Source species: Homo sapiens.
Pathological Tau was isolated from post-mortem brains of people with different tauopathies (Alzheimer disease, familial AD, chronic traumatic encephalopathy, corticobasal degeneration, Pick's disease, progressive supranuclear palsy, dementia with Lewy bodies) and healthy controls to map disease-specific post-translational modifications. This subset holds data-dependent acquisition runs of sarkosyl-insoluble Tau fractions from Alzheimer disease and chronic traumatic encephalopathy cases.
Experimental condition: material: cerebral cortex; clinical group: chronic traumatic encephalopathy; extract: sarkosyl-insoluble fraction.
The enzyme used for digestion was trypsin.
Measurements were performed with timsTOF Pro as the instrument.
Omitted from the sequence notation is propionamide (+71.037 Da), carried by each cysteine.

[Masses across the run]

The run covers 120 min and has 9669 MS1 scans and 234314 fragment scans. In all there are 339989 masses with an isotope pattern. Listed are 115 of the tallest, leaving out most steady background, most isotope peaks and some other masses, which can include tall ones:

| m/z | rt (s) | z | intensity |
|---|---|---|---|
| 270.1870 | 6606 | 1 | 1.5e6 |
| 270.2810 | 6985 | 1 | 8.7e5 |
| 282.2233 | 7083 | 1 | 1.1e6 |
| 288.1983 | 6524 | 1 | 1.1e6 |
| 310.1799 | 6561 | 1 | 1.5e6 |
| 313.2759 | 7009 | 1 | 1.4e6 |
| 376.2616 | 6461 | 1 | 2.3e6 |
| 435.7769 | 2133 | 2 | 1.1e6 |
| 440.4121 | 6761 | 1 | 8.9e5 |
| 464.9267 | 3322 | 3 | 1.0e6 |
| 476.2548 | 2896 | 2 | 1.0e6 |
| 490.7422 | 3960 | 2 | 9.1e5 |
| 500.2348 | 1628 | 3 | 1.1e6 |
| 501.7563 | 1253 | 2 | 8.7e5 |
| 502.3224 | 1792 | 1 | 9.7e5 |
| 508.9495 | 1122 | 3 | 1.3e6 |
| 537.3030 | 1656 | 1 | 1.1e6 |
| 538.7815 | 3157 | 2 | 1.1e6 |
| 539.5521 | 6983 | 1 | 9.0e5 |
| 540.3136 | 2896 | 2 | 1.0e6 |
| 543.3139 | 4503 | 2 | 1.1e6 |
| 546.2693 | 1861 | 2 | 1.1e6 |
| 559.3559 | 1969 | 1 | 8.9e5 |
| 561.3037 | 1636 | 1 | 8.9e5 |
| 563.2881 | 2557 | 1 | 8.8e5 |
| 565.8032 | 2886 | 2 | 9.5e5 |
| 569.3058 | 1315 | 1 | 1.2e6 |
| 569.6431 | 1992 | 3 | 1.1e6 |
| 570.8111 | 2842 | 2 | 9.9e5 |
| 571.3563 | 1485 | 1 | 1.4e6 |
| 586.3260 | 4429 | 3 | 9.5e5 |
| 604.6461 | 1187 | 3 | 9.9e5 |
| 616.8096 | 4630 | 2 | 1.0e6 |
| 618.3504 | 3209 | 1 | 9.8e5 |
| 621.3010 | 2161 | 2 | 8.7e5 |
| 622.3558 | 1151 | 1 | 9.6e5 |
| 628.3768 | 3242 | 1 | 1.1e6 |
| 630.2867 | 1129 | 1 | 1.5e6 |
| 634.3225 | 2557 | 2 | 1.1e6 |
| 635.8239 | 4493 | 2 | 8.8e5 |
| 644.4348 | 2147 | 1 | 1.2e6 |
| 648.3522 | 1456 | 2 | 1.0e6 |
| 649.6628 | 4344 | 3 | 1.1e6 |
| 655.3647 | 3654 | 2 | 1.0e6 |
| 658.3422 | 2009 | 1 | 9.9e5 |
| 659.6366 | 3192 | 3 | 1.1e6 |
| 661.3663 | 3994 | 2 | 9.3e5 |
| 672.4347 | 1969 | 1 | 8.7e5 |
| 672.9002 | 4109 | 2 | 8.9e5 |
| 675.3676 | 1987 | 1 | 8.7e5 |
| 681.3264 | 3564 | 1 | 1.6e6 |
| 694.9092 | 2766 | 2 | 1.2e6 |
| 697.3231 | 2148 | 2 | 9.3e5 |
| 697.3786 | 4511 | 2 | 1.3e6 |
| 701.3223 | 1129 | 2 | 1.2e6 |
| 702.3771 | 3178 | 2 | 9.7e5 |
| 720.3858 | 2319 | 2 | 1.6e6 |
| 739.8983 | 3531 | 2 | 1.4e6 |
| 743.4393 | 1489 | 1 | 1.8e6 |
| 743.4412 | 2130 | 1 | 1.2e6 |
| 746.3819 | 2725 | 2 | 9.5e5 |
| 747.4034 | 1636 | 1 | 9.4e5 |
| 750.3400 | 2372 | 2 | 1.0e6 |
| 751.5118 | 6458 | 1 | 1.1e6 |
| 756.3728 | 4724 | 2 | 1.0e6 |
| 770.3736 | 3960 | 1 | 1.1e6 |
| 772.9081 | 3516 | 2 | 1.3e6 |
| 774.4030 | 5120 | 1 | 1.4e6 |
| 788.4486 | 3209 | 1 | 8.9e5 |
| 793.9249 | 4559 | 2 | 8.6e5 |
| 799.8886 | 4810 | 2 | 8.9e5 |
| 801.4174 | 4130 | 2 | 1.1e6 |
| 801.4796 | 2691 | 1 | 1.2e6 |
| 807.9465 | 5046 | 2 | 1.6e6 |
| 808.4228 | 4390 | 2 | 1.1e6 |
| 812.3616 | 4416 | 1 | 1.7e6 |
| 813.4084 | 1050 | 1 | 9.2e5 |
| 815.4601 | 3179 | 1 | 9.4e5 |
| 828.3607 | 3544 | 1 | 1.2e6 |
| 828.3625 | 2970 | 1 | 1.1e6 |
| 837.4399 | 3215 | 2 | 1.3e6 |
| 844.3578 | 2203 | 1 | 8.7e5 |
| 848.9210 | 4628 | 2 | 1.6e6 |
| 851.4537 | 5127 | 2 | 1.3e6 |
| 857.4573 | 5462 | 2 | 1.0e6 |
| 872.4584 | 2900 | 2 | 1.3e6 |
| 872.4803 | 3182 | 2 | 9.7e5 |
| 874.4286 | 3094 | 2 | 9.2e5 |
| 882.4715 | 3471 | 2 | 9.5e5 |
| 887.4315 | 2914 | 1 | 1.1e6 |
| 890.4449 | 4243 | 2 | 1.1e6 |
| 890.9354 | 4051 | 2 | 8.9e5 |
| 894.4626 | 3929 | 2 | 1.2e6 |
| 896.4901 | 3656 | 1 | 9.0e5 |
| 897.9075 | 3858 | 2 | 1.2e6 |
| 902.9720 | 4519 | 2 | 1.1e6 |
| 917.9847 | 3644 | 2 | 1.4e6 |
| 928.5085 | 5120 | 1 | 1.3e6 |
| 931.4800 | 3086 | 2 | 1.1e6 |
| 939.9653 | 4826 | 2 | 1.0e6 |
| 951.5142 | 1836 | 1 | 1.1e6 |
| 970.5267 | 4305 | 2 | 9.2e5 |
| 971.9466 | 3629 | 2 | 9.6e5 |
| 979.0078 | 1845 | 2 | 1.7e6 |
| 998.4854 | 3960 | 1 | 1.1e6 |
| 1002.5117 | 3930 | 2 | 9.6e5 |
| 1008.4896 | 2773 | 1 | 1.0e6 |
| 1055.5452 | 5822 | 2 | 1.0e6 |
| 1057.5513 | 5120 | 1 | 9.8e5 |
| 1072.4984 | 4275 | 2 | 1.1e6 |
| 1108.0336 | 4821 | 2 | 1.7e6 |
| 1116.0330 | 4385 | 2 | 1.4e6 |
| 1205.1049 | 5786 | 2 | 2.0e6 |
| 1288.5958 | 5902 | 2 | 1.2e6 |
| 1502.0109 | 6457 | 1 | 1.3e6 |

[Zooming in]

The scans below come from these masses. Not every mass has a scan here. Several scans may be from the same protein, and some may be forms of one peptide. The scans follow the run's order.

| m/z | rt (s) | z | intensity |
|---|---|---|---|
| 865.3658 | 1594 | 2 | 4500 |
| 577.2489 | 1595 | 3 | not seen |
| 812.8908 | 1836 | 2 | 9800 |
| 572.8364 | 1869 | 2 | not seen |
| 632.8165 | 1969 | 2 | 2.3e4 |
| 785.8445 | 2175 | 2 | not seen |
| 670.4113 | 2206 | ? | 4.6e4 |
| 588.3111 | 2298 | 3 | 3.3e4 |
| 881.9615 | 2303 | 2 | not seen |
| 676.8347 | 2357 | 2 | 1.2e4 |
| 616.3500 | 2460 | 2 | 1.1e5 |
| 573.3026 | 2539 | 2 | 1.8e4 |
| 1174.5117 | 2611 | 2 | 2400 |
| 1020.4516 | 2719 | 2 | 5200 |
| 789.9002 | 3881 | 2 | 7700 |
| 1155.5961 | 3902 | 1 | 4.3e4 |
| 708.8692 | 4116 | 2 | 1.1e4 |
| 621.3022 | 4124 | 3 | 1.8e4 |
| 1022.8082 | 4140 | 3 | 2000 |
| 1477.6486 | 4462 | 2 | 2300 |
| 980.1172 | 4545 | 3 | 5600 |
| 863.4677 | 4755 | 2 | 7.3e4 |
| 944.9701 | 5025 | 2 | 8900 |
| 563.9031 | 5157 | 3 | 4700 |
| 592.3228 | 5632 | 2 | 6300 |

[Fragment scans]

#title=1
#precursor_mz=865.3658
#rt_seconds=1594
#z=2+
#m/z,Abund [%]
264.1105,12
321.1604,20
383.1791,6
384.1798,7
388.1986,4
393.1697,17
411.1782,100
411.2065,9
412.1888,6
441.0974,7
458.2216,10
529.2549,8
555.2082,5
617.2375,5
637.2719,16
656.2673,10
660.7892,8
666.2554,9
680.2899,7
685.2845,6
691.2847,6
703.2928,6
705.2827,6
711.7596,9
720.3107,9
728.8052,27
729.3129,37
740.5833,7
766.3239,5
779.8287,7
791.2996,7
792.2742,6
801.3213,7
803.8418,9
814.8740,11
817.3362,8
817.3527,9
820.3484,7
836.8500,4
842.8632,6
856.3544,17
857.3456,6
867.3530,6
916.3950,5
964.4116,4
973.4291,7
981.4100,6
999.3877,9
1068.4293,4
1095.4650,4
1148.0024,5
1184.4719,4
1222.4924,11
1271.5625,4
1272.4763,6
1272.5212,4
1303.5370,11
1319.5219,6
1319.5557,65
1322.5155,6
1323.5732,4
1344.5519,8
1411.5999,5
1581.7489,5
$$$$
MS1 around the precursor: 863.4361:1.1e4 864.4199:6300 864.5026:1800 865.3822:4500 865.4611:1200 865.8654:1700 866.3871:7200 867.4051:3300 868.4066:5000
Best candidate: SWHPEEFNCAHCK
Conf.: almost certain
From: PDZ and LIM domain protein 5 (PDLIM5, Q96HC4)
Peak labels: 321.1604 [y2], 383.1791 [a3], 393.1697 [b3-H2O], 411.1782 [b3], 458.2216 [y3], 529.2549 [y4], 637.2719 [b5], 703.2928 [y5], 705.2827 [b11^2], 728.8052 [y11^2], 729.3129 [y11^2 isotope], 766.3239 [b6], 791.2996 [int(PEEFNC)], 817.3362 [y6], 856.3544 [precursor-H2O^2], 964.4116 [y7], 1222.4924 [y9], 1272.5212 [b10], 1319.5557 [y10]

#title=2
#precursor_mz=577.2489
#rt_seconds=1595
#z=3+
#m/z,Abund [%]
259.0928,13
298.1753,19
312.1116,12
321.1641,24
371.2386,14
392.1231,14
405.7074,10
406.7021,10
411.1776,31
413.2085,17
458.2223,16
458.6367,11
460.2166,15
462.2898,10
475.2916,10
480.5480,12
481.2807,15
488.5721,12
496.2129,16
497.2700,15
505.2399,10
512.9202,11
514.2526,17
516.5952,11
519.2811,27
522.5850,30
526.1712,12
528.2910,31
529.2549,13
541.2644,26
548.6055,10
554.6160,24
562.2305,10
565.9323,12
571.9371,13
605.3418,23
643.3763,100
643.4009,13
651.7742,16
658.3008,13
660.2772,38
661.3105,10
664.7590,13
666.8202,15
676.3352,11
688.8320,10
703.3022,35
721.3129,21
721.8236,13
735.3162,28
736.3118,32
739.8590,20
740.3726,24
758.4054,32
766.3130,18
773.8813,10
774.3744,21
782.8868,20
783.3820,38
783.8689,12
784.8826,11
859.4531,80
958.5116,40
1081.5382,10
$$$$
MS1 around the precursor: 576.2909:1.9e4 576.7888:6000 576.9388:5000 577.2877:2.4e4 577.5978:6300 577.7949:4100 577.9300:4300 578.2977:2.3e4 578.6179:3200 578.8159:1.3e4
The same neutral mass as scan 1, in a different charge state and at about the same time. Recurring here: that scan's b3, b6, y2, y3, y4 and y5.
Best candidate: SWHPEEFNCAHCK
Conf.: highly likely
From: PDZ and LIM domain protein 5 (PDLIM5, Q96HC4)
Peak labels: 321.1641 [y2], 411.1776 [b3], 458.2223 [y3], 529.2549 [y4], 651.7742 [y10-NH3^2], 660.2772 [y10^2], 703.3022 [y5], 766.3130 [b6]

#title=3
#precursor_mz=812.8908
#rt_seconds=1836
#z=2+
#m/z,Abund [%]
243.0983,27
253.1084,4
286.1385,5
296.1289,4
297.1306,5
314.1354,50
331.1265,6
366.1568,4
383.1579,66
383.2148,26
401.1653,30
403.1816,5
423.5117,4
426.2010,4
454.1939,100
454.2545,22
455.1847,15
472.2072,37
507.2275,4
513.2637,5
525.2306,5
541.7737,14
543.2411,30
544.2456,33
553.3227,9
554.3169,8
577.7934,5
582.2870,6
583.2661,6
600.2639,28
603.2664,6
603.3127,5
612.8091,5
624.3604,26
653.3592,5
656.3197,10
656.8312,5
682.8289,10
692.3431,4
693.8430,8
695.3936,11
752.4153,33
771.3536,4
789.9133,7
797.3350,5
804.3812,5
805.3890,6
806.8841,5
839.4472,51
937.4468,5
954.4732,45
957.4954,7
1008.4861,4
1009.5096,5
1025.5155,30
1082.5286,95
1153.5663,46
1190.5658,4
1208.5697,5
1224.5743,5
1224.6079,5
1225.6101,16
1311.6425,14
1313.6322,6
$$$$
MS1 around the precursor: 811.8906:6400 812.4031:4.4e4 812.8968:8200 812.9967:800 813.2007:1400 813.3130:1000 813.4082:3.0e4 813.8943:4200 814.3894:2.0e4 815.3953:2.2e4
Best candidate: (ac)-AEASAAGADSGAAVAAHR
Conf.: almost certain
From: E3 ubiquitin-protein ligase RNF115 (RNF115, Q9Y4L5)
Peak labels: 243.0983 [b2], 286.1385 [a3], 296.1289 [b3-H2O], 314.1354 [b3], 331.1265 [int(GADS)], 383.1579 [b4-H2O], 383.2148 [y3], 401.1653 [b4], 454.1939 [b5-H2O], 454.2545 [y4], 472.2072 [b5], 513.2637 [y11^2], 525.2306 [b6-H2O], 541.7737 [y12^2], 543.2411 [b6], 553.3227 [y5], 600.2639 [b7], 612.8091 [y14^2], 624.3604 [y6], 656.3197 [y15^2], 682.8289 [y16-H2O^2], 695.3936 [y7], 752.4153 [y8], 804.3812 [precursor-NH3^2], 839.4472 [y9], 937.4468 [y10-NH3], 954.4732 [y10], 1008.4861 [y11-NH3], 1025.5155 [y11], 1082.5286 [y12], 1153.5663 [y13], 1224.6079 [y14], 1311.6425 [y15]

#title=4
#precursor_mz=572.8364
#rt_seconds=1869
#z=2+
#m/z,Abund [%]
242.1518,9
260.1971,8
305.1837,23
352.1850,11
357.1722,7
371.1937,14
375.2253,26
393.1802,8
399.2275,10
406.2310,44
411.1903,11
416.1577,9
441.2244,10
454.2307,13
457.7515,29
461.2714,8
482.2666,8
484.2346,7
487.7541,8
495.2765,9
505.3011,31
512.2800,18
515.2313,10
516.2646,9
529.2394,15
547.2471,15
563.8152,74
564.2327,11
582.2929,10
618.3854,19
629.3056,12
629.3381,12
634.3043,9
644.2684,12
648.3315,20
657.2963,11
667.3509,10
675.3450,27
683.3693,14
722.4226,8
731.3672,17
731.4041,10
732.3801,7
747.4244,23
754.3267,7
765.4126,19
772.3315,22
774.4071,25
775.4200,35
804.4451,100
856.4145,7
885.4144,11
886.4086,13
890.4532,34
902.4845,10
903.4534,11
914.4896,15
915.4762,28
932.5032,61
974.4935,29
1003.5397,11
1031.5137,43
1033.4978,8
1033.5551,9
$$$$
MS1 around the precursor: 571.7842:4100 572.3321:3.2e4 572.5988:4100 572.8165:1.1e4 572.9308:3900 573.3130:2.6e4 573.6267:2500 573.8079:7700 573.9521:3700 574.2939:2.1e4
Best candidate: LVQGELVTASK
Conf.: almost certain
From: Alpha-adducin (ADD1, P35611)
Peak labels: 305.1837 [y3], 399.2275 [int(GELV)], 406.2310 [y4], 457.7515 [y9-H2O^2], 505.3011 [y5], 618.3854 [y6], 722.4226 [b7-NH3], 747.4244 [y7], 804.4451 [y8], 914.4896 [y9-H2O], 915.4762 [y9-NH3], 932.5032 [y9]

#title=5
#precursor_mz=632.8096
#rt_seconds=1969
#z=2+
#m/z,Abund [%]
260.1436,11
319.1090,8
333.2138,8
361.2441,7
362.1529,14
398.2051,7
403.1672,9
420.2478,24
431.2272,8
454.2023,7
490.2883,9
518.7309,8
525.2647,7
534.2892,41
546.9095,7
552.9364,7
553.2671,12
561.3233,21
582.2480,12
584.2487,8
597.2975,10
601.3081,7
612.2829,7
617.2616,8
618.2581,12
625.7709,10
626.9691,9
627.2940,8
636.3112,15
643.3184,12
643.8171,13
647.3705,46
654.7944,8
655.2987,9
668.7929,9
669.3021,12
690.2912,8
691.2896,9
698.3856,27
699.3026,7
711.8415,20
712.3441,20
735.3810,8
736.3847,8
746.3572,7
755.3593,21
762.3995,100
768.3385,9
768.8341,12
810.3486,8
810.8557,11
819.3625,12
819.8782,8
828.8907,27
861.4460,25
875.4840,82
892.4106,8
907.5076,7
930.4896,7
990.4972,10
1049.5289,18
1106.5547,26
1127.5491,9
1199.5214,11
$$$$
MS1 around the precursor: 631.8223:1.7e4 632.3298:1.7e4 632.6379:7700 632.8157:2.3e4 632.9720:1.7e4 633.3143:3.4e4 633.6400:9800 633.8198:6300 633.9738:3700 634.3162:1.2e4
Best candidate: no peptide assigned

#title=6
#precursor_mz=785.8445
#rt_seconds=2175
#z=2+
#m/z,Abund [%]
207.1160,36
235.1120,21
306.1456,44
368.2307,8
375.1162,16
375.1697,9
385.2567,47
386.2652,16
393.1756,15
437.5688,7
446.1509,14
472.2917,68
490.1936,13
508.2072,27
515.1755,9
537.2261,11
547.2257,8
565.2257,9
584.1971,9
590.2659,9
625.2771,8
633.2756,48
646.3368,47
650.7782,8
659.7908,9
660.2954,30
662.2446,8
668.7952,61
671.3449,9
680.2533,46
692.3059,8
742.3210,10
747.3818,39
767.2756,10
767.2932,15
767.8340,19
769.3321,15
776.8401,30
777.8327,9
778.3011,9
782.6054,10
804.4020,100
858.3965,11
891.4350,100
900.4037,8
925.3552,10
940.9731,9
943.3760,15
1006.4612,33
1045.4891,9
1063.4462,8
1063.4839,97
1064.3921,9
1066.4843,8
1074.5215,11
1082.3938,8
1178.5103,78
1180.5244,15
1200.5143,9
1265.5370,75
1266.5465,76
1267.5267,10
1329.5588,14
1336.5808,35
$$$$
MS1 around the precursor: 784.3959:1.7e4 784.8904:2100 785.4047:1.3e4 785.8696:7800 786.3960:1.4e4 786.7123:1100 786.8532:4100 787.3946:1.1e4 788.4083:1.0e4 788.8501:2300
Best candidate: SFASDGDSGTCSPLR
Conf.: almost certain
From: Alpha-adducin (ADD1, P35611)
Peak labels: 207.1160 [a2], 306.1456 [b3], 368.2307 [y3-NH3], 375.1162 [int(SDGD)], 375.1697 [b4-H2O], 385.2567 [y3], 393.1756 [b4], 472.2917 [y4], 490.1936 [b5-H2O], 508.2072 [b5], 565.2257 [b6], 633.2756 [y12^2], 646.3368 [y5], 659.7908 [y13-H2O^2], 662.2446 [b7-H2O], 668.7952 [y13^2], 680.2533 [b7], 742.3210 [y14^2], 747.3818 [y6], 767.2756 [b8], 776.8401 [precursor-H2O^2], 804.4020 [y7], 891.4350 [y8], 925.3552 [b10], 1006.4612 [y9], 1063.4839 [y10], 1178.5103 [y11], 1265.5370 [y12], 1266.5465 [y12 isotope], 1336.5808 [y13]

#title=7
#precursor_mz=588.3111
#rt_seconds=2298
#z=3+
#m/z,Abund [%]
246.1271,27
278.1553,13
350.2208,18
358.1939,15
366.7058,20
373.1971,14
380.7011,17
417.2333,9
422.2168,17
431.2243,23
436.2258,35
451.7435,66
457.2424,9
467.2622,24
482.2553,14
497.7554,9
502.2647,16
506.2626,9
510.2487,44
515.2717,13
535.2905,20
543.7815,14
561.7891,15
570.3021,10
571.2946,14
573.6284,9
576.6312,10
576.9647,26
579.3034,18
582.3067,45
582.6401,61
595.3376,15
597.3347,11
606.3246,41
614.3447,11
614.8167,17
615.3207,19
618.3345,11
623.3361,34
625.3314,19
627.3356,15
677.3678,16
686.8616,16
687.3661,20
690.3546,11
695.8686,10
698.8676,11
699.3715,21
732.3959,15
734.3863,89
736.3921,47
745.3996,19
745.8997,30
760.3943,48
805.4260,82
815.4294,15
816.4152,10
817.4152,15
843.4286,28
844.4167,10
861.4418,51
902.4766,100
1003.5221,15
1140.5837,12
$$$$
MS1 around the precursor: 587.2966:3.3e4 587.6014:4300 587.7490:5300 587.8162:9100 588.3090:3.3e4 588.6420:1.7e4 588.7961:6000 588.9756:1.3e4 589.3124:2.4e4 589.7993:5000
Best candidate: CVVHIHTPAGAAVSAMK
Conf.: almost certain
From: Alpha-adducin (ADD1, P35611)
Peak labels: 246.1271 [a2], 278.1553 [y2], 350.2208 [int(VHI)], 373.1971 [b3], 380.7011 [b6^2], 422.2168 [b7-H2O^2], 431.2243 [b7^2], 436.2258 [y4], 451.7435 [y10^2], 467.2622 [int(PAGAAV)], 482.2553 [a4], 502.2647 [y11^2], 506.2626 [b9-H2O^2], 510.2487 [b4], 515.2717 [b9^2], 535.2905 [y5], 543.7815 [b10^2], 561.7891 [y12-H2O^2], 570.3021 [b11-H2O^2], 579.3034 [b11^2], 582.3067 [precursor-H2O^3], 582.6401 [precursor-NH3^3], 595.3376 [a5], 606.3246 [y6], 614.8167 [b12^2], 615.3207 [b12^2 isotope], 618.3345 [y13-H2O^2], 623.3361 [b5], 627.3356 [y13^2], 677.3678 [y7], 686.8616 [y14-H2O^2], 687.3661 [y14-NH3^2], 695.8686 [y14^2], 698.8676 [b14-H2O^2], 732.3959 [a6], 734.3863 [y8], 736.3921 [y15-H2O^2], 745.3996 [y15^2], 745.8997 [y15^2 isotope], 760.3943 [b6], 805.4260 [y9], 843.4286 [b7-H2O], 861.4418 [b7], 902.4766 [y10], 1003.5221 [y11], 1140.5837 [y12]

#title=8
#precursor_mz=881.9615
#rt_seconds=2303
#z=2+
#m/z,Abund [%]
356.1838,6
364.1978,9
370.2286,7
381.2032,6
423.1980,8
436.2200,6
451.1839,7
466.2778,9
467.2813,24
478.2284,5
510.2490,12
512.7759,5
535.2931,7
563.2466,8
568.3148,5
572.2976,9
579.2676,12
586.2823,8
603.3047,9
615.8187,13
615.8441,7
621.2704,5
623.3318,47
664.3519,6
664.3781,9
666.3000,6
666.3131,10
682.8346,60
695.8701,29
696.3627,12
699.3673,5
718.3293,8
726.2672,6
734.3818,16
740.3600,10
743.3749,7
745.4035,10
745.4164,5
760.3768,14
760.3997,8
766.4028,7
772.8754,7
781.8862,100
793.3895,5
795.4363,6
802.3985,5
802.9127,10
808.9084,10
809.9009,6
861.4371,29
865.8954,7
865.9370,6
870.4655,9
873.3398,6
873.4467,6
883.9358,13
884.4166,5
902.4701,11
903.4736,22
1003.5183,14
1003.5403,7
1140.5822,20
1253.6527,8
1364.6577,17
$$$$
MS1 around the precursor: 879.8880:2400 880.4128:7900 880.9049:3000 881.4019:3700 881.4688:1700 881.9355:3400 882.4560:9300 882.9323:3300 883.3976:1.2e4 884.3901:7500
Same neutral mass as scan 7, at another charge and at about the same time. Recurring here: that scan's y4, y5, y8, y10, y11, y12, y14^2 and y15^2.
Best candidate: CVVHIHTPAGAAVSAMK
Conf.: almost certain
From: Alpha-adducin (ADD1, P35611)
Peak labels: 436.2200 [y4], 510.2490 [b4], 535.2931 [y5], 623.3318 [b5], 664.3519 [b13^2], 695.8701 [y14^2], 734.3818 [y8], 743.3749 [b15^2], 745.4035 [y15^2], 760.3997 [b6], 808.9084 [b16^2], 861.4371 [b7], 873.4467 [precursor-NH3^2], 902.4701 [y10], 1003.5183 [y11], 1140.5822 [y12], 1253.6527 [y13]

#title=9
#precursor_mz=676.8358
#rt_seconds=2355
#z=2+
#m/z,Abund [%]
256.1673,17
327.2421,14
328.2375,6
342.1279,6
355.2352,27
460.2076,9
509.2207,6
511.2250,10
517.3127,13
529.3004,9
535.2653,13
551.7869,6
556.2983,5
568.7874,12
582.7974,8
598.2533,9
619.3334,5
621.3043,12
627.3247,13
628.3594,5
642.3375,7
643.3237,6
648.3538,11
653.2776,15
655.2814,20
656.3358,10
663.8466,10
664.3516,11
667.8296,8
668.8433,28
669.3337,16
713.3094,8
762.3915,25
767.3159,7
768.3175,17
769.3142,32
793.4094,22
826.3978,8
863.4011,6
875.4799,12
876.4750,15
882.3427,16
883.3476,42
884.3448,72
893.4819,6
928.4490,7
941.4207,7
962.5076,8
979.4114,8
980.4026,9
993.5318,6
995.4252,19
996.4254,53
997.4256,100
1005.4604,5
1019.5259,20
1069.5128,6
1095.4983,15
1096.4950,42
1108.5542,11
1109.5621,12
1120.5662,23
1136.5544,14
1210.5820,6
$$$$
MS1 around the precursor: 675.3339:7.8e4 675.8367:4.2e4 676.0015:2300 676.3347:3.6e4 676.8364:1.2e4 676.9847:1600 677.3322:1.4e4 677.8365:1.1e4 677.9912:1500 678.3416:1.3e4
Best candidate: GCTGSLNMTLQR selected as M+1
Conf.: highly likely
From: PDZ and LIM domain protein 5 (PDLIM5, Q96HC4)
Peak labels: 517.3127 [y4], 551.7869 [y10-H2O^2], 648.3538 [y5], 762.3915 [y6], 875.4799 [y7], 962.5076 [y8], 1019.5259 [y9], 1120.5662 [y10]

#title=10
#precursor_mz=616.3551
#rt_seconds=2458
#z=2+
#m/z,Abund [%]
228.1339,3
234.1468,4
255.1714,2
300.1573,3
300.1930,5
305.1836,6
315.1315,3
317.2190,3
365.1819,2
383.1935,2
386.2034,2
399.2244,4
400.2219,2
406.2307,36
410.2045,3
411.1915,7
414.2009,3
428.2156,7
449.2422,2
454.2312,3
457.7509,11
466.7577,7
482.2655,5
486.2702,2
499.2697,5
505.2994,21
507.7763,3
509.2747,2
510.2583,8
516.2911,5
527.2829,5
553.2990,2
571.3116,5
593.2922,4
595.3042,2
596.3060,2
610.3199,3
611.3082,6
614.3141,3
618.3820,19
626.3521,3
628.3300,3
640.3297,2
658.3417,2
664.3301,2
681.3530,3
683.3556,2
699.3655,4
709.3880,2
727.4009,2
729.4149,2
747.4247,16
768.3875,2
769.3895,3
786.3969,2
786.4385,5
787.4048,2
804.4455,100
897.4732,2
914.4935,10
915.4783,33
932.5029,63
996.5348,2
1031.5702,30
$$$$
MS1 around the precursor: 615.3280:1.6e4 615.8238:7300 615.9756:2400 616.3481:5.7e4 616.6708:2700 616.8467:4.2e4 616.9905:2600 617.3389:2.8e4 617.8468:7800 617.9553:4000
Against scan 4, the neutral mass is about 87.04 Da heavier. Shared peaks include that scan's y3, y4, y5, y6, y7, y8 and y9.
Best candidate: SLVQGELVTASK
Conf.: almost certain
From: Alpha-adducin (ADD1, P35611)
Peak labels: 228.1339 [int(VQ)], 234.1468 [y2], 300.1573 [int(GEL)], 300.1930 [b3], 305.1836 [y3], 315.1315 [int(QGE)], 399.2244 [int(GELV)], 406.2307 [y4], 414.2009 [int(VQGE)], 428.2156 [int(QGEL)], 457.7509 [y9-H2O^2], 466.7577 [y9^2], 505.2994 [y5], 507.7763 [y10-NH3^2], 516.2911 [y10^2], 596.3060 [b6-H2O], 614.3141 [b6], 618.3820 [y6], 709.3880 [b7-H2O], 727.4009 [b7], 729.4149 [y7-H2O], 747.4247 [y7], 786.4385 [y8-H2O], 804.4455 [y8], 914.4935 [y9-H2O], 915.4783 [y9-NH3], 932.5029 [y9], 1031.5702 [y10]

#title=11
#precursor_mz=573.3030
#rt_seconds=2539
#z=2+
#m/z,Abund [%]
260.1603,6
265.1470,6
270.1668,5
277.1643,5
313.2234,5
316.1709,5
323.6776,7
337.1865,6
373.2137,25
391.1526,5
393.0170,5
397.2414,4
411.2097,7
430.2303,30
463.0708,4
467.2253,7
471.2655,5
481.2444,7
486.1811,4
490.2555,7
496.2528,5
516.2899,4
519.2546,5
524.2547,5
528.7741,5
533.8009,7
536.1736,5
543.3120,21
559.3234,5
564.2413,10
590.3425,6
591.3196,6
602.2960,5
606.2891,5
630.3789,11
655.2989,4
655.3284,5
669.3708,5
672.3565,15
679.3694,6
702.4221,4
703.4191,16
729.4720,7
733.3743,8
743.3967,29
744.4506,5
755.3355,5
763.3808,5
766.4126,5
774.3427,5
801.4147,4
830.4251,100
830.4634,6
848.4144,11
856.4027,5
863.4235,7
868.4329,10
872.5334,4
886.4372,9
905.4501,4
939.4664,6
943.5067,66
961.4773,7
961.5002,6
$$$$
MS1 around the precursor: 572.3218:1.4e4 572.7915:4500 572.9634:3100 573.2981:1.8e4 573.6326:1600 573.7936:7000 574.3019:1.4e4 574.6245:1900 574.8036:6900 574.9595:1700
Best candidate: AMLSAELGPEK
Conf.: almost certain
From: Ras and Rab interactor 1 (RIN1, Q13671)
Peak labels: 316.1709 [b3], 373.2137 [y3], 430.2303 [y4], 528.7741 [y10-H2O^2], 543.3120 [y5], 655.3284 [y6-NH3], 672.3565 [y6], 743.3967 [y7], 830.4251 [y8], 943.5067 [y9]

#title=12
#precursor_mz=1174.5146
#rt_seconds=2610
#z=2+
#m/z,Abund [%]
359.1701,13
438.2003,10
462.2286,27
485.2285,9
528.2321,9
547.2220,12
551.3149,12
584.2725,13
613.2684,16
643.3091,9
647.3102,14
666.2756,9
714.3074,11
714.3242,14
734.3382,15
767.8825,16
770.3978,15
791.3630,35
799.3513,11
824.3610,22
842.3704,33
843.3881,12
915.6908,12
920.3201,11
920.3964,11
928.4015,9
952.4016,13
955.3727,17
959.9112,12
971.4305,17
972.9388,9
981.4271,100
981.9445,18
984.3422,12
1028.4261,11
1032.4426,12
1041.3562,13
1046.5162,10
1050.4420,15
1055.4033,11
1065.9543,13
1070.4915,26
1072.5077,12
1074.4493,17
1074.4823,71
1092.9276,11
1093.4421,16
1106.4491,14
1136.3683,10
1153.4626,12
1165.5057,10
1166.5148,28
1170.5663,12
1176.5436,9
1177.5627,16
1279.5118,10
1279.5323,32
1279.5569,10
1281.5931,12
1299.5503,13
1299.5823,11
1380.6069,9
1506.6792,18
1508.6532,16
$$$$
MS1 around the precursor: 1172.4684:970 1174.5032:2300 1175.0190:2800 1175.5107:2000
Best candidate: AEWPETQGAVTEEEGSGQSEAR
Conf.: almost certain
From: Ras and Rab interactor 1 (RIN1, Q13671)
Peak labels: 359.1701 [a3], 462.2286 [y4], 613.2684 [b5], 647.3102 [y6], 714.3074 [b6], 734.3382 [y7], 791.3630 [y8], 824.3610 [b7-H2O], 842.3704 [b7], 920.3964 [y9], 952.4016 [b9-H2O], 972.9388 [y19-NH3^2], 981.4271 [y19^2], 1032.4426 [y10-NH3], 1065.9543 [y20-NH3^2], 1074.4823 [y20^2], 1165.5057 [precursor-H2O^2], 1279.5323 [y12], 1281.5931 [b12-H2O], 1299.5823 [b12], 1506.6792 [y15]

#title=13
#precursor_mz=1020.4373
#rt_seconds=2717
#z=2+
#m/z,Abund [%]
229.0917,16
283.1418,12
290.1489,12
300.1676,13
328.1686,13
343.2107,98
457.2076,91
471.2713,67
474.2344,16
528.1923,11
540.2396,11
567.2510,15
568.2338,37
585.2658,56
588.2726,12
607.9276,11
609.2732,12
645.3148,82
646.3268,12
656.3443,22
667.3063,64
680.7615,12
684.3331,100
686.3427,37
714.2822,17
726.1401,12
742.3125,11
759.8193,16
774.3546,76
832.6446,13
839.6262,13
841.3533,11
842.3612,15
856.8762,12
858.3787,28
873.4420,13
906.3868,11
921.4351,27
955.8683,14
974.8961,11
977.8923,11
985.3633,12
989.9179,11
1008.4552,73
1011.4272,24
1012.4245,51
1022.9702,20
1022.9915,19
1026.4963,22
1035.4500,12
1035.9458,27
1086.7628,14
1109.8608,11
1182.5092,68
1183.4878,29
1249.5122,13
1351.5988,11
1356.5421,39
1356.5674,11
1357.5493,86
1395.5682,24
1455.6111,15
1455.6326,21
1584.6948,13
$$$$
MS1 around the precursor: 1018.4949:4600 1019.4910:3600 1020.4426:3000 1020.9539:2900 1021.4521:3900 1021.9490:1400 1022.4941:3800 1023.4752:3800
Best candidate: NNVEQVCCSFECQPAR
Conf.: almost certain
From: Collagen alpha-1(VI) chain (COL6A1, P12109)
Peak labels: 229.0917 [b2], 300.1676 [a3], 343.2107 [y3], 457.2076 [b4], 471.2713 [y4], 567.2510 [b5-H2O], 568.2338 [b5-NH3], 585.2658 [b5], 645.3148 [y5], 667.3063 [b6-NH3], 684.3331 [b6], 774.3546 [y6], 841.3533 [b7-NH3], 856.8762 [y13^2], 858.3787 [b7], 906.3868 [y14^2], 921.4351 [y7], 1008.4552 [y8], 1011.4272 [precursor-H2O^2], 1182.5092 [y9], 1249.5122 [b10-NH3], 1356.5421 [y10], 1395.5682 [b11], 1455.6111 [y11]

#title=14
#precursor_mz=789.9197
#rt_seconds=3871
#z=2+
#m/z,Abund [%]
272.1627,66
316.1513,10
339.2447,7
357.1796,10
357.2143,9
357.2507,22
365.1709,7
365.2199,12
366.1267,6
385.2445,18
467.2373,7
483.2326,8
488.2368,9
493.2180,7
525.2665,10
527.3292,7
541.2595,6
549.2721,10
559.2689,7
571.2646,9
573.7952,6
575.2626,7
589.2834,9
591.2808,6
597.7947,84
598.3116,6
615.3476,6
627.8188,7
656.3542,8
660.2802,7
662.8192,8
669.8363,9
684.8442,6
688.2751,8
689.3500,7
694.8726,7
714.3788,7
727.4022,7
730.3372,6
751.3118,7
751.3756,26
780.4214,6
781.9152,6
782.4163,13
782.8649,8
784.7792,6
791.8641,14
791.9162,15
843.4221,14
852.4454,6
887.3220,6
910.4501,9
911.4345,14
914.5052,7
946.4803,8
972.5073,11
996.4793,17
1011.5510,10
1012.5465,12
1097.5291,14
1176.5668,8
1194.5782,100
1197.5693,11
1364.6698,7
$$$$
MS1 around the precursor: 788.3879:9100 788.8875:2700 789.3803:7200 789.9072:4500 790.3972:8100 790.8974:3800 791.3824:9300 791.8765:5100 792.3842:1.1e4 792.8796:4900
Best candidate: TLGLPTGSTPLGCYK
Conf.: almost certain
From: Glucosamine-6-phosphate deaminase 1 (GNPDA1, P46926) (or a close relative)
Peak labels: 272.1627 [b3], 357.2507 [a4], 385.2445 [b4], 541.2595 [int(PTGSTP)], 549.2721 [y10^2], 589.2834 [y11-NH3^2], 597.7947 [y11^2], 727.4022 [b8], 751.3756 [y6], 852.4454 [y7], 996.4793 [y9], 1097.5291 [y10], 1176.5668 [y11-H2O], 1194.5782 [y11], 1364.6698 [y13]

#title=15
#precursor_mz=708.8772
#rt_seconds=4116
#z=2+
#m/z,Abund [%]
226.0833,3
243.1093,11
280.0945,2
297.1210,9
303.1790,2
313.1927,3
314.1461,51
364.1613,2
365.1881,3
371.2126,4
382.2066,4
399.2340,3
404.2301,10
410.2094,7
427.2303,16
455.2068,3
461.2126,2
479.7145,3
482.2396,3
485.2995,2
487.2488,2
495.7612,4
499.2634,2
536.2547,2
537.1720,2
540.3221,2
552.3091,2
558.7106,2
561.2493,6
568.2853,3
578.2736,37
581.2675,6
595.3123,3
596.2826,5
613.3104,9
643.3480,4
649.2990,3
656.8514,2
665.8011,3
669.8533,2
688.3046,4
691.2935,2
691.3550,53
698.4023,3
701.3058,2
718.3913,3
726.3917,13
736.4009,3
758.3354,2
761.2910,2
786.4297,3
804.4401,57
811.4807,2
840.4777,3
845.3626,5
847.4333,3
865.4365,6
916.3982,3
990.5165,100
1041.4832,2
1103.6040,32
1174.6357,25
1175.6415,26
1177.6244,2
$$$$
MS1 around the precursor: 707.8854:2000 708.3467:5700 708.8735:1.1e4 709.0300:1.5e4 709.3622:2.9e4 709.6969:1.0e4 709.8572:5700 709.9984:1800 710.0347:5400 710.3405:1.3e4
Best candidate: NQAIWLLCTGAR
Conf.: almost certain
From: Small ribosomal subunit protein uS7 (RPS5, P46782)
Peak labels: 226.0833 [b2-NH3], 243.1093 [b2], 297.1210 [b3-NH3], 303.1790 [y3], 314.1461 [b3], 399.2340 [a4], 404.2301 [y4], 410.2094 [b4-NH3], 427.2303 [b4], 487.2488 [y8-NH3^2], 495.7612 [y8^2], 499.2634 [int(QAIW)], 552.3091 [y9^2], 561.2493 [y5-NH3], 578.2736 [y5], 596.2826 [b5-NH3], 613.3104 [b5], 643.3480 [y11-NH3^2], 691.3550 [y6], 698.4023 [a6], 726.3917 [b6], 786.4297 [y7-H2O], 804.4401 [y7], 990.5165 [y8], 1103.6040 [y9], 1174.6357 [y10], 1175.6415 [y10 isotope]

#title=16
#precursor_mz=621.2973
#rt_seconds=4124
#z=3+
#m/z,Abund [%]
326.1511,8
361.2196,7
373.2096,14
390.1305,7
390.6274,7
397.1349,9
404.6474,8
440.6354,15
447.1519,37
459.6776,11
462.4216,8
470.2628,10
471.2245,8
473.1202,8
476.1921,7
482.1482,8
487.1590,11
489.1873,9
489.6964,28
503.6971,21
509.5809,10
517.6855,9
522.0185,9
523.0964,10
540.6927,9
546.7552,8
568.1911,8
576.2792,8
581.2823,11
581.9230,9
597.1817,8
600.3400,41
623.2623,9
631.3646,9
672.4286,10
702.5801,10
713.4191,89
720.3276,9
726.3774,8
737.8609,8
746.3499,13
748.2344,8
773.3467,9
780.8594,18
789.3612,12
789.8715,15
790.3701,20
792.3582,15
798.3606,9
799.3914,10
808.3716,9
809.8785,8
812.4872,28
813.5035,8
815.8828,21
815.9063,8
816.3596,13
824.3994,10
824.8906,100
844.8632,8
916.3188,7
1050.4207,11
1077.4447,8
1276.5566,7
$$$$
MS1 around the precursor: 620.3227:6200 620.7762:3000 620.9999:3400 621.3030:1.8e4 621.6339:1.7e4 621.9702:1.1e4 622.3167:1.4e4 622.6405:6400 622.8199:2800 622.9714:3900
Best candidate: TLASAGGPDNLVLLNPEK plus an iron(III) ion in place of three protons (+52.911 Da), site not determined
Conf.: about even
From: Alpha-adducin (ADD1, P35611), if the peptide is right
Peak labels: 373.2096 [b4], 600.3400 [y5], 713.4191 [y6], 812.4872 [y7], 815.8828 [y16-NH3^2], 1050.4207 [b11]

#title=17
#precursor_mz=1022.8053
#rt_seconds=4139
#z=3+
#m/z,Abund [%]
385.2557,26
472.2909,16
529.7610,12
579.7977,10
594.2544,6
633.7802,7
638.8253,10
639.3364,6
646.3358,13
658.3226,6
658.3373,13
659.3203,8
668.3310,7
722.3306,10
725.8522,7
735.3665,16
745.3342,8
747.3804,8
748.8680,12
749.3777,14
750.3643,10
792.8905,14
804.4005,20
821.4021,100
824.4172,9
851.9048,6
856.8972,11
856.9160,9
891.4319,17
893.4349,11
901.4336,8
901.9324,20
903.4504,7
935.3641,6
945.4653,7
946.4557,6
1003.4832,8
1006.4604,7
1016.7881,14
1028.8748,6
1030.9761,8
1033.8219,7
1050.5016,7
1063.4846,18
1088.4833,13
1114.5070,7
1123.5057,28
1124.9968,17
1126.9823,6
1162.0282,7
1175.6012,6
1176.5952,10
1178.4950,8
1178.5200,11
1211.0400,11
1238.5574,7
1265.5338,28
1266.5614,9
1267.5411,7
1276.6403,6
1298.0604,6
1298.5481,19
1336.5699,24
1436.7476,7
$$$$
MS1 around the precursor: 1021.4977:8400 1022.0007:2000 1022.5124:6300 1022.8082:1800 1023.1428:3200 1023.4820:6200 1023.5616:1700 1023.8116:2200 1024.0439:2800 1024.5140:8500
Compared with scan 6, this peptide measures about 1495.72 Da heavier. The peaks in common include scan 6's y6, y7, y8, y9, y10, y11, y12 and y13.
Best candidate: KYSDVEVPASVTGYSFASDGDSGTCSPLR
Conf.: almost certain
From: Alpha-adducin (ADD1, P35611)
Peak labels: 385.2557 [y3], 472.2909 [y4], 529.7610 [b10-H2O^2], 638.8253 [b12^2], 646.3358 [y5], 658.3373 [b13-H2O^2], 722.3306 [b6], 747.3804 [y6], 748.8680 [b14^2], 804.4005 [y7], 821.4021 [b7], 856.9160 [b16-H2O^2], 891.4319 [y8], 901.4336 [b17^2], 1006.4604 [y9], 1016.7881 [precursor-H2O^3], 1030.9761 [b20^2], 1063.4846 [y10], 1088.4833 [b21^2], 1114.5070 [y22-H2O^2], 1123.5057 [y22^2], 1175.6012 [b11], 1178.5200 [y11], 1211.0400 [b24^2], 1265.5338 [y12], 1276.6403 [b12], 1298.0604 [b25^2], 1336.5699 [y13]

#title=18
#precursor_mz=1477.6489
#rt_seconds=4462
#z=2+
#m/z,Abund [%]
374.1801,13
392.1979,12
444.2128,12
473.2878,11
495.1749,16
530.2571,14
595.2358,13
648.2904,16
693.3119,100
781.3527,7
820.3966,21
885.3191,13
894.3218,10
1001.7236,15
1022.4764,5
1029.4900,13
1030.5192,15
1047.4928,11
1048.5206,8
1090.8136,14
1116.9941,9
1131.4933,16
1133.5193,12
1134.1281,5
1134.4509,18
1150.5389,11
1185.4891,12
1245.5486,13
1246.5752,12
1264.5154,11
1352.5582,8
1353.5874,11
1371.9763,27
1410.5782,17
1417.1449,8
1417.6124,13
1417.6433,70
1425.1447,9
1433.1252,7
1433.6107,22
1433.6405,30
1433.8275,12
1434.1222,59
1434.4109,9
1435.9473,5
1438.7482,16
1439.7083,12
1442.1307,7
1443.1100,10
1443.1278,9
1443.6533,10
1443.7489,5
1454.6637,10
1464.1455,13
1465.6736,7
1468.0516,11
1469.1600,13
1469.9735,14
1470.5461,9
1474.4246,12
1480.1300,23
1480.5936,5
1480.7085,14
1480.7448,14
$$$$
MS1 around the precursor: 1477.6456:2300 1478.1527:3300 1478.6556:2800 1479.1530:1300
Best candidate: YSDVEVPASVTGYSFASDGDSGTCSP(ox)LR
Conf.: less likely
From: Alpha-adducin (ADD1, P35611), if the peptide is right
Peak labels: 693.3119 [b6], 820.3966 [y7], 1022.4764 [y9], 1029.4900 [b10-H2O], 1047.4928 [b10], 1131.4933 [y22^2], 1245.5486 [y24^2], 1264.5154 [y12-NH3], 1352.5582 [y13], 1469.1600 [precursor-NH3^2]

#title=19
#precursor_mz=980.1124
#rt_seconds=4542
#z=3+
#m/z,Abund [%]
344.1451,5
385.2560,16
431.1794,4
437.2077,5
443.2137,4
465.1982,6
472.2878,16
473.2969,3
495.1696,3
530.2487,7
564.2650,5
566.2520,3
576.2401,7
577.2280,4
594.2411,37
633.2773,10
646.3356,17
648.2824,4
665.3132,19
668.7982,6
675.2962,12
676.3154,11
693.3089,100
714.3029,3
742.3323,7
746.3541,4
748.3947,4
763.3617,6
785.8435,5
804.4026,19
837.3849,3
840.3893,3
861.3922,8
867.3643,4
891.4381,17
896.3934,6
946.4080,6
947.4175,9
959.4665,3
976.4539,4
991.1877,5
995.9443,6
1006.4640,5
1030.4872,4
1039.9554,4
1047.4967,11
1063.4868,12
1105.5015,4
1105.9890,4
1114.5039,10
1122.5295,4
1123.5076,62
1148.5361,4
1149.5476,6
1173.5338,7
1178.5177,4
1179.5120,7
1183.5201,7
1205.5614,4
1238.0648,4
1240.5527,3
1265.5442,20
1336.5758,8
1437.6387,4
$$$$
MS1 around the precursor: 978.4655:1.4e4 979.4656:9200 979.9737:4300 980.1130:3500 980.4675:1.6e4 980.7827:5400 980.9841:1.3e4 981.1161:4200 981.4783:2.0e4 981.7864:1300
Relative to scan 17, this peptide measures about 128.08 Da lighter. Shared peaks include that scan's y7, y8, y9, y10, y11, y12, y13 and y22^2. Shifted by that mass: scan 17's b6 to 594.2411 (b5 here), b7 to 693.3089 (b6 here), b12 to 1148.5361 (b11 here).
Best candidate: YSDVEVPASVTGYSFASDGDSGTCSPLR
Conf.: almost certain
From: Alpha-adducin (ADD1, P35611)
Peak labels: 344.1451 [int(DVE)], 385.2560 [y3], 431.1794 [int(SDVE)], 443.2137 [int(DVEV)], 465.1982 [b4], 472.2878 [y4], 576.2401 [b5-H2O], 594.2411 [b5], 633.2773 [y12^2], 646.3356 [y5], 665.3132 [a6], 668.7982 [y13^2], 675.2962 [b6-H2O], 693.3089 [b6], 742.3323 [y14^2], 785.8435 [y15^2], 804.4026 [y7], 861.3922 [b8], 867.3643 [y16^2], 891.4381 [y8], 946.4080 [y18^2], 995.9443 [y19^2], 1006.4640 [y9], 1047.4967 [b10], 1063.4868 [y10], 1114.5039 [y22-H2O^2], 1123.5076 [y22^2], 1148.5361 [b11], 1178.5177 [y11], 1205.5614 [b12], 1265.5442 [y12], 1336.5758 [y13], 1437.6387 [b14-H2O]

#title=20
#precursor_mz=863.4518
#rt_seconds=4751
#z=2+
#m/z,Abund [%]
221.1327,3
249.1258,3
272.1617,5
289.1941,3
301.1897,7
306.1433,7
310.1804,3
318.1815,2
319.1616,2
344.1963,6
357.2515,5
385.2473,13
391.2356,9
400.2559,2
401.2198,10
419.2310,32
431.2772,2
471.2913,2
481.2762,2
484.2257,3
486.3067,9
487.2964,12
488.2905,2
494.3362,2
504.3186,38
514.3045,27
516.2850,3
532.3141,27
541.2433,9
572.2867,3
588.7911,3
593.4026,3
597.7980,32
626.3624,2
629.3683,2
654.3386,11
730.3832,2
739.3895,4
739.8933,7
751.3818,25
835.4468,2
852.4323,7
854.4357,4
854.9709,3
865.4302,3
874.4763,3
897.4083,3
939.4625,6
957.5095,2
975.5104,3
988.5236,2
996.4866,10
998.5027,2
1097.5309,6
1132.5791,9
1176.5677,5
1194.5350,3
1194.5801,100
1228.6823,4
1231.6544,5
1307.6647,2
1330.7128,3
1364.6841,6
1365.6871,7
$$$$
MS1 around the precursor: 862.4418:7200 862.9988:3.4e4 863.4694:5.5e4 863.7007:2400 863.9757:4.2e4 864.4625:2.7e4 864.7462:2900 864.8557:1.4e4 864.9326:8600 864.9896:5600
Against scan 14, this peptide measures about 147.06 Da heavier. Shared peaks include that scan's y6, y7, y9, y10, y11, y11^2 and y13. Shifted by that mass: scan 14's b3 to 419.2310 (b4 here), b4 to 532.3141 (b5 here), b8 to 874.4763 (b9 here).
Best candidate: FTLGLPTGSTPLGCYK
Conf.: almost certain
From: Glucosamine-6-phosphate deaminase 1 (GNPDA1, P46926) (or a close relative)
Peak labels: 221.1327 [a2], 249.1258 [b2], 272.1617 [int(TLG)], 310.1804 [y2], 344.1963 [b3-H2O], 385.2473 [int(TLGL)], 391.2356 [a4], 401.2198 [b4-H2O], 419.2310 [b4], 484.2257 [y3], 504.3186 [a5], 514.3045 [b5-H2O], 532.3141 [b5], 541.2433 [y4], 588.7911 [y11-H2O^2], 597.7980 [y11^2], 629.3683 [b6], 654.3386 [y5], 730.3832 [y14-H2O^2], 739.3895 [y14^2], 751.3818 [y6], 852.4323 [y7], 854.4357 [precursor-H2O^2], 874.4763 [b9], 939.4625 [y8], 957.5095 [b10-H2O], 975.5104 [b10], 996.4866 [y9], 1097.5309 [y10], 1176.5677 [y11-H2O], 1194.5801 [y11], 1307.6647 [y12], 1364.6841 [y13], 1365.6871 [y13 isotope]

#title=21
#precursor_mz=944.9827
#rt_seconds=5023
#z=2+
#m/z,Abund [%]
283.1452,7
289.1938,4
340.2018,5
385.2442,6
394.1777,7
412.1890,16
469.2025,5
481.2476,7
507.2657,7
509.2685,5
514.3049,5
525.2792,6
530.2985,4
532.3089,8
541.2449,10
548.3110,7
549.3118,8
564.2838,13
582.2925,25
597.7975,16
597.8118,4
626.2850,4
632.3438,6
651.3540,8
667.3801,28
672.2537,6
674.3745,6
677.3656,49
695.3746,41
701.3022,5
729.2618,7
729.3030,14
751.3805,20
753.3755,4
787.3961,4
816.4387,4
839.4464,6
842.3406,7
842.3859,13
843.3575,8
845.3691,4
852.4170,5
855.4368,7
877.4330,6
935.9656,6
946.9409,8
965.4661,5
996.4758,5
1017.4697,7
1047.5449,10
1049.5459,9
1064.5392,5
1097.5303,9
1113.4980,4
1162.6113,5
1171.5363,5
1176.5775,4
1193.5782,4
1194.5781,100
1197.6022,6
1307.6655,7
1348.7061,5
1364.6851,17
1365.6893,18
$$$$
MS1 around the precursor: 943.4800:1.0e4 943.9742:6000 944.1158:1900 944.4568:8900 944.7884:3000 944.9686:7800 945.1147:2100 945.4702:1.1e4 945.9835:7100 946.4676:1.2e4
Relative to scan 20, this peptide measures about 163.06 Da heavier. Shared peaks include that scan's y6, y7, y9, y10, y11, y11^2, y12 and y13. Shifted by that mass: that scan's b2 to 412.1890 (b3 here), b4 to 582.2925 (b5 here), b5 to 695.3746 (b6 here).
Best candidate: YFTLGLPTGSTPLGCYK
Conf.: almost certain
From: Glucosamine-6-phosphate deaminase 1 (GNPDA1, P46926) (or a close relative)
Peak labels: 283.1452 [a2], 385.2442 [int(TLGL)], 394.1777 [b3-H2O], 412.1890 [b3], 507.2657 [b4-H2O], 525.2792 [b4], 541.2449 [y4], 564.2838 [b5-H2O], 582.2925 [b5], 597.7975 [y11^2], 667.3801 [a6], 677.3656 [b6-H2O], 695.3746 [b6], 751.3805 [y6], 852.4170 [y7], 935.9656 [precursor-H2O^2], 996.4758 [y9], 1097.5303 [y10], 1176.5775 [y11-H2O], 1194.5781 [y11], 1307.6655 [y12], 1348.7061 [b13], 1364.6851 [y13], 1365.6893 [y13 isotope]

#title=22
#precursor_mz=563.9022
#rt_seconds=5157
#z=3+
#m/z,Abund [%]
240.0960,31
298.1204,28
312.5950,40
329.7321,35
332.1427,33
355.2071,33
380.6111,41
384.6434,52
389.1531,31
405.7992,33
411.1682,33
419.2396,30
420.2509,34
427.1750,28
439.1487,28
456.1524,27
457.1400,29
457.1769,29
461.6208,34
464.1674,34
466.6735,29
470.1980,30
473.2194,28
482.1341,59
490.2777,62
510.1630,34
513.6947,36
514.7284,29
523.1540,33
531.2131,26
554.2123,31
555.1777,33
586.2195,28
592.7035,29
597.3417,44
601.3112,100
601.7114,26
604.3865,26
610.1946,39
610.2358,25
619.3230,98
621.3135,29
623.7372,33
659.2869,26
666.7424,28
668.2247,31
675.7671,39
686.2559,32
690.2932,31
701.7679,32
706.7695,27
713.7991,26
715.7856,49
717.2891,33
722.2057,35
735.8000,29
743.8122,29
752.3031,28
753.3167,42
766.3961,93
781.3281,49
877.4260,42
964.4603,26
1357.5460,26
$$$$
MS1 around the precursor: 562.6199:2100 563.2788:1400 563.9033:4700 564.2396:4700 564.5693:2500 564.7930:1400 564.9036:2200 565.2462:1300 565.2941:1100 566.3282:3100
Best candidate: WQIGEQEFEALMR with an iron(III) ion in place of three protons (+52.911 Da) (unlocalised)
Conf.: about even
From: Alpha-adducin (ADD1, P35611), if the peptide is right
Peak labels: 298.1204 [b2-NH3], 419.2396 [y3], 490.2777 [y4], 601.3112 [y5-H2O], 619.3230 [y5], 752.3031 [y12^2], 766.3961 [y6], 877.4260 [y7-H2O], 1357.5460 [y11-H2O]

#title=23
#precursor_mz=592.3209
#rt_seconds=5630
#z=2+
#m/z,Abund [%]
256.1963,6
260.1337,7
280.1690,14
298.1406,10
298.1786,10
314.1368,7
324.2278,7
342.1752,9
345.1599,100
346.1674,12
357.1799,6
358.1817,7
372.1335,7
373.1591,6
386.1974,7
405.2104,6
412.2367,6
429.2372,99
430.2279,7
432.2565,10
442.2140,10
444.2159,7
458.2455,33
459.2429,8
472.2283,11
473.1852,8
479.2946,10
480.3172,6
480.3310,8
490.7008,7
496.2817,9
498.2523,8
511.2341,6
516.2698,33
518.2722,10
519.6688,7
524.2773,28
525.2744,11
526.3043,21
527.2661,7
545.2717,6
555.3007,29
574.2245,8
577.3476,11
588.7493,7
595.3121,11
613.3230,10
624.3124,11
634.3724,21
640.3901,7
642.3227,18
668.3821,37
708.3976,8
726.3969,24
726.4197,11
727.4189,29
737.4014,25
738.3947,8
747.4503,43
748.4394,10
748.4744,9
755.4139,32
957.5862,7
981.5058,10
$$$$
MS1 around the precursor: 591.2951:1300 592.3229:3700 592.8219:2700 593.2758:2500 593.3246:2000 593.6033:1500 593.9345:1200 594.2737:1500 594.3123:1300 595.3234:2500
Best candidate: CGLLPISPEAL
Conf.: almost certain
From: Alpha-adducin (ADD1, P35611)
Peak labels: 280.1690 [int(PIS-H2O)], 298.1406 [int(PEA)], 298.1786 [int(PIS)], 314.1368 [int(SPE)], 324.2278 [int(LLP)], 345.1599 [b3], 429.2372 [y4], 458.2455 [b4], 498.2523 [y5-H2O], 516.2698 [y5], 555.3007 [b5], 595.3121 [int(PISPEA)], 640.3901 [a6], 668.3821 [b6], 708.3976 [y7-H2O], 726.3969 [y7], 727.4189 [a7], 737.4014 [b7-H2O], 755.4139 [b7], 981.5058 [b9]

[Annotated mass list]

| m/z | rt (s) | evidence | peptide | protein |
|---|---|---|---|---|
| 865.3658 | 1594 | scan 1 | SWHPEEFNCAHCK | PDLIM5 |
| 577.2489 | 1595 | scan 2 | SWHPEEFNCAHCK | PDLIM5 |
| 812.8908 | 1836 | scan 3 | (ac)-AEASAAGADSGAAVAAHR | RNF115 |
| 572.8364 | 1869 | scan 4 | LVQGELVTASK | ADD1 |
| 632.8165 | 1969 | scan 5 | unknown | - |
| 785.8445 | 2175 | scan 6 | SFASDGDSGTCSPLR | ADD1 |
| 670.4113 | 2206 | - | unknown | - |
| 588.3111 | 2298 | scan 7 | CVVHIHTPAGAAVSAMK | ADD1 |
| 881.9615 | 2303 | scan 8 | CVVHIHTPAGAAVSAMK | ADD1 |
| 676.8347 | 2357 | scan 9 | GCTGSLNMTLQR selected as M+1 | PDLIM5 |
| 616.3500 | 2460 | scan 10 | SLVQGELVTASK | ADD1 |
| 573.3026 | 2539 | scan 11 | AMLSAELGPEK | RIN1 |
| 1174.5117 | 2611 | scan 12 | AEWPETQGAVTEEEGSGQSEAR | RIN1 |
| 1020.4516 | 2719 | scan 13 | NNVEQVCCSFECQPAR | COL6A1 |
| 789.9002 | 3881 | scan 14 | TLGLPTGSTPLGCYK | GNPDA1 (or a close relative) |
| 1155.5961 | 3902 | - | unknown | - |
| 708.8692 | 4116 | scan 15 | NQAIWLLCTGAR | RPS5 |
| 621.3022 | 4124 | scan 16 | TLASAGGPDNLVLLNPEK plus an iron(III) ion in place of three protons (+52.911 Da), site not determined (only a guess) | ADD1, if the peptide is right |
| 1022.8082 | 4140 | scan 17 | KYSDVEVPASVTGYSFASDGDSGTCSPLR | ADD1 |
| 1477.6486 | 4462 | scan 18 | YSDVEVPASVTGYSFASDGDSGTCSP(ox)LR (only a guess) | ADD1, if the peptide is right |
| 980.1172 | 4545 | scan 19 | YSDVEVPASVTGYSFASDGDSGTCSPLR | ADD1 |
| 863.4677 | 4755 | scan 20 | FTLGLPTGSTPLGCYK | GNPDA1 (or a close relative) |
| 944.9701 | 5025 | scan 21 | YFTLGLPTGSTPLGCYK | GNPDA1 (or a close relative) |
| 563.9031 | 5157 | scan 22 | WQIGEQEFEALMR and an iron(III) ion in place of three protons (+52.911 Da), position not fixed by the fragments (only a guess) | ADD1, if the peptide is right |
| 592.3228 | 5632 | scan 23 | CGLLPISPEAL | ADD1 |

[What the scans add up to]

- Scans 1, 2 and 9: 2 peptides of PDZ and LIM domain protein 5 (PDLIM5, Q96HC4). These scans cover residues 72-83 and 438-450 of its 596 residues.
- Scans 4, 6, 7, 8, 10, 17, 19 and 23: 7 peptides of Alpha-adducin (ADD1, P35611). These scans cover residues 236-263, 406-434 and 532-543 of its 737 residues. Scans 16, 18 and 22 may belong here too.
- Scans 11 and 12: 2 peptides of Ras and Rab interactor 1 (RIN1, Q13671). These scans cover residues 411-421 and 704-725 of its 783 residues.
- Scans 14, 20 and 21: 3 peptides of Glucosamine-6-phosphate deaminase 1 (GNPDA1, P46926). These scans cover residues 34-50 of its 289 residues. Each could also come from a close relative.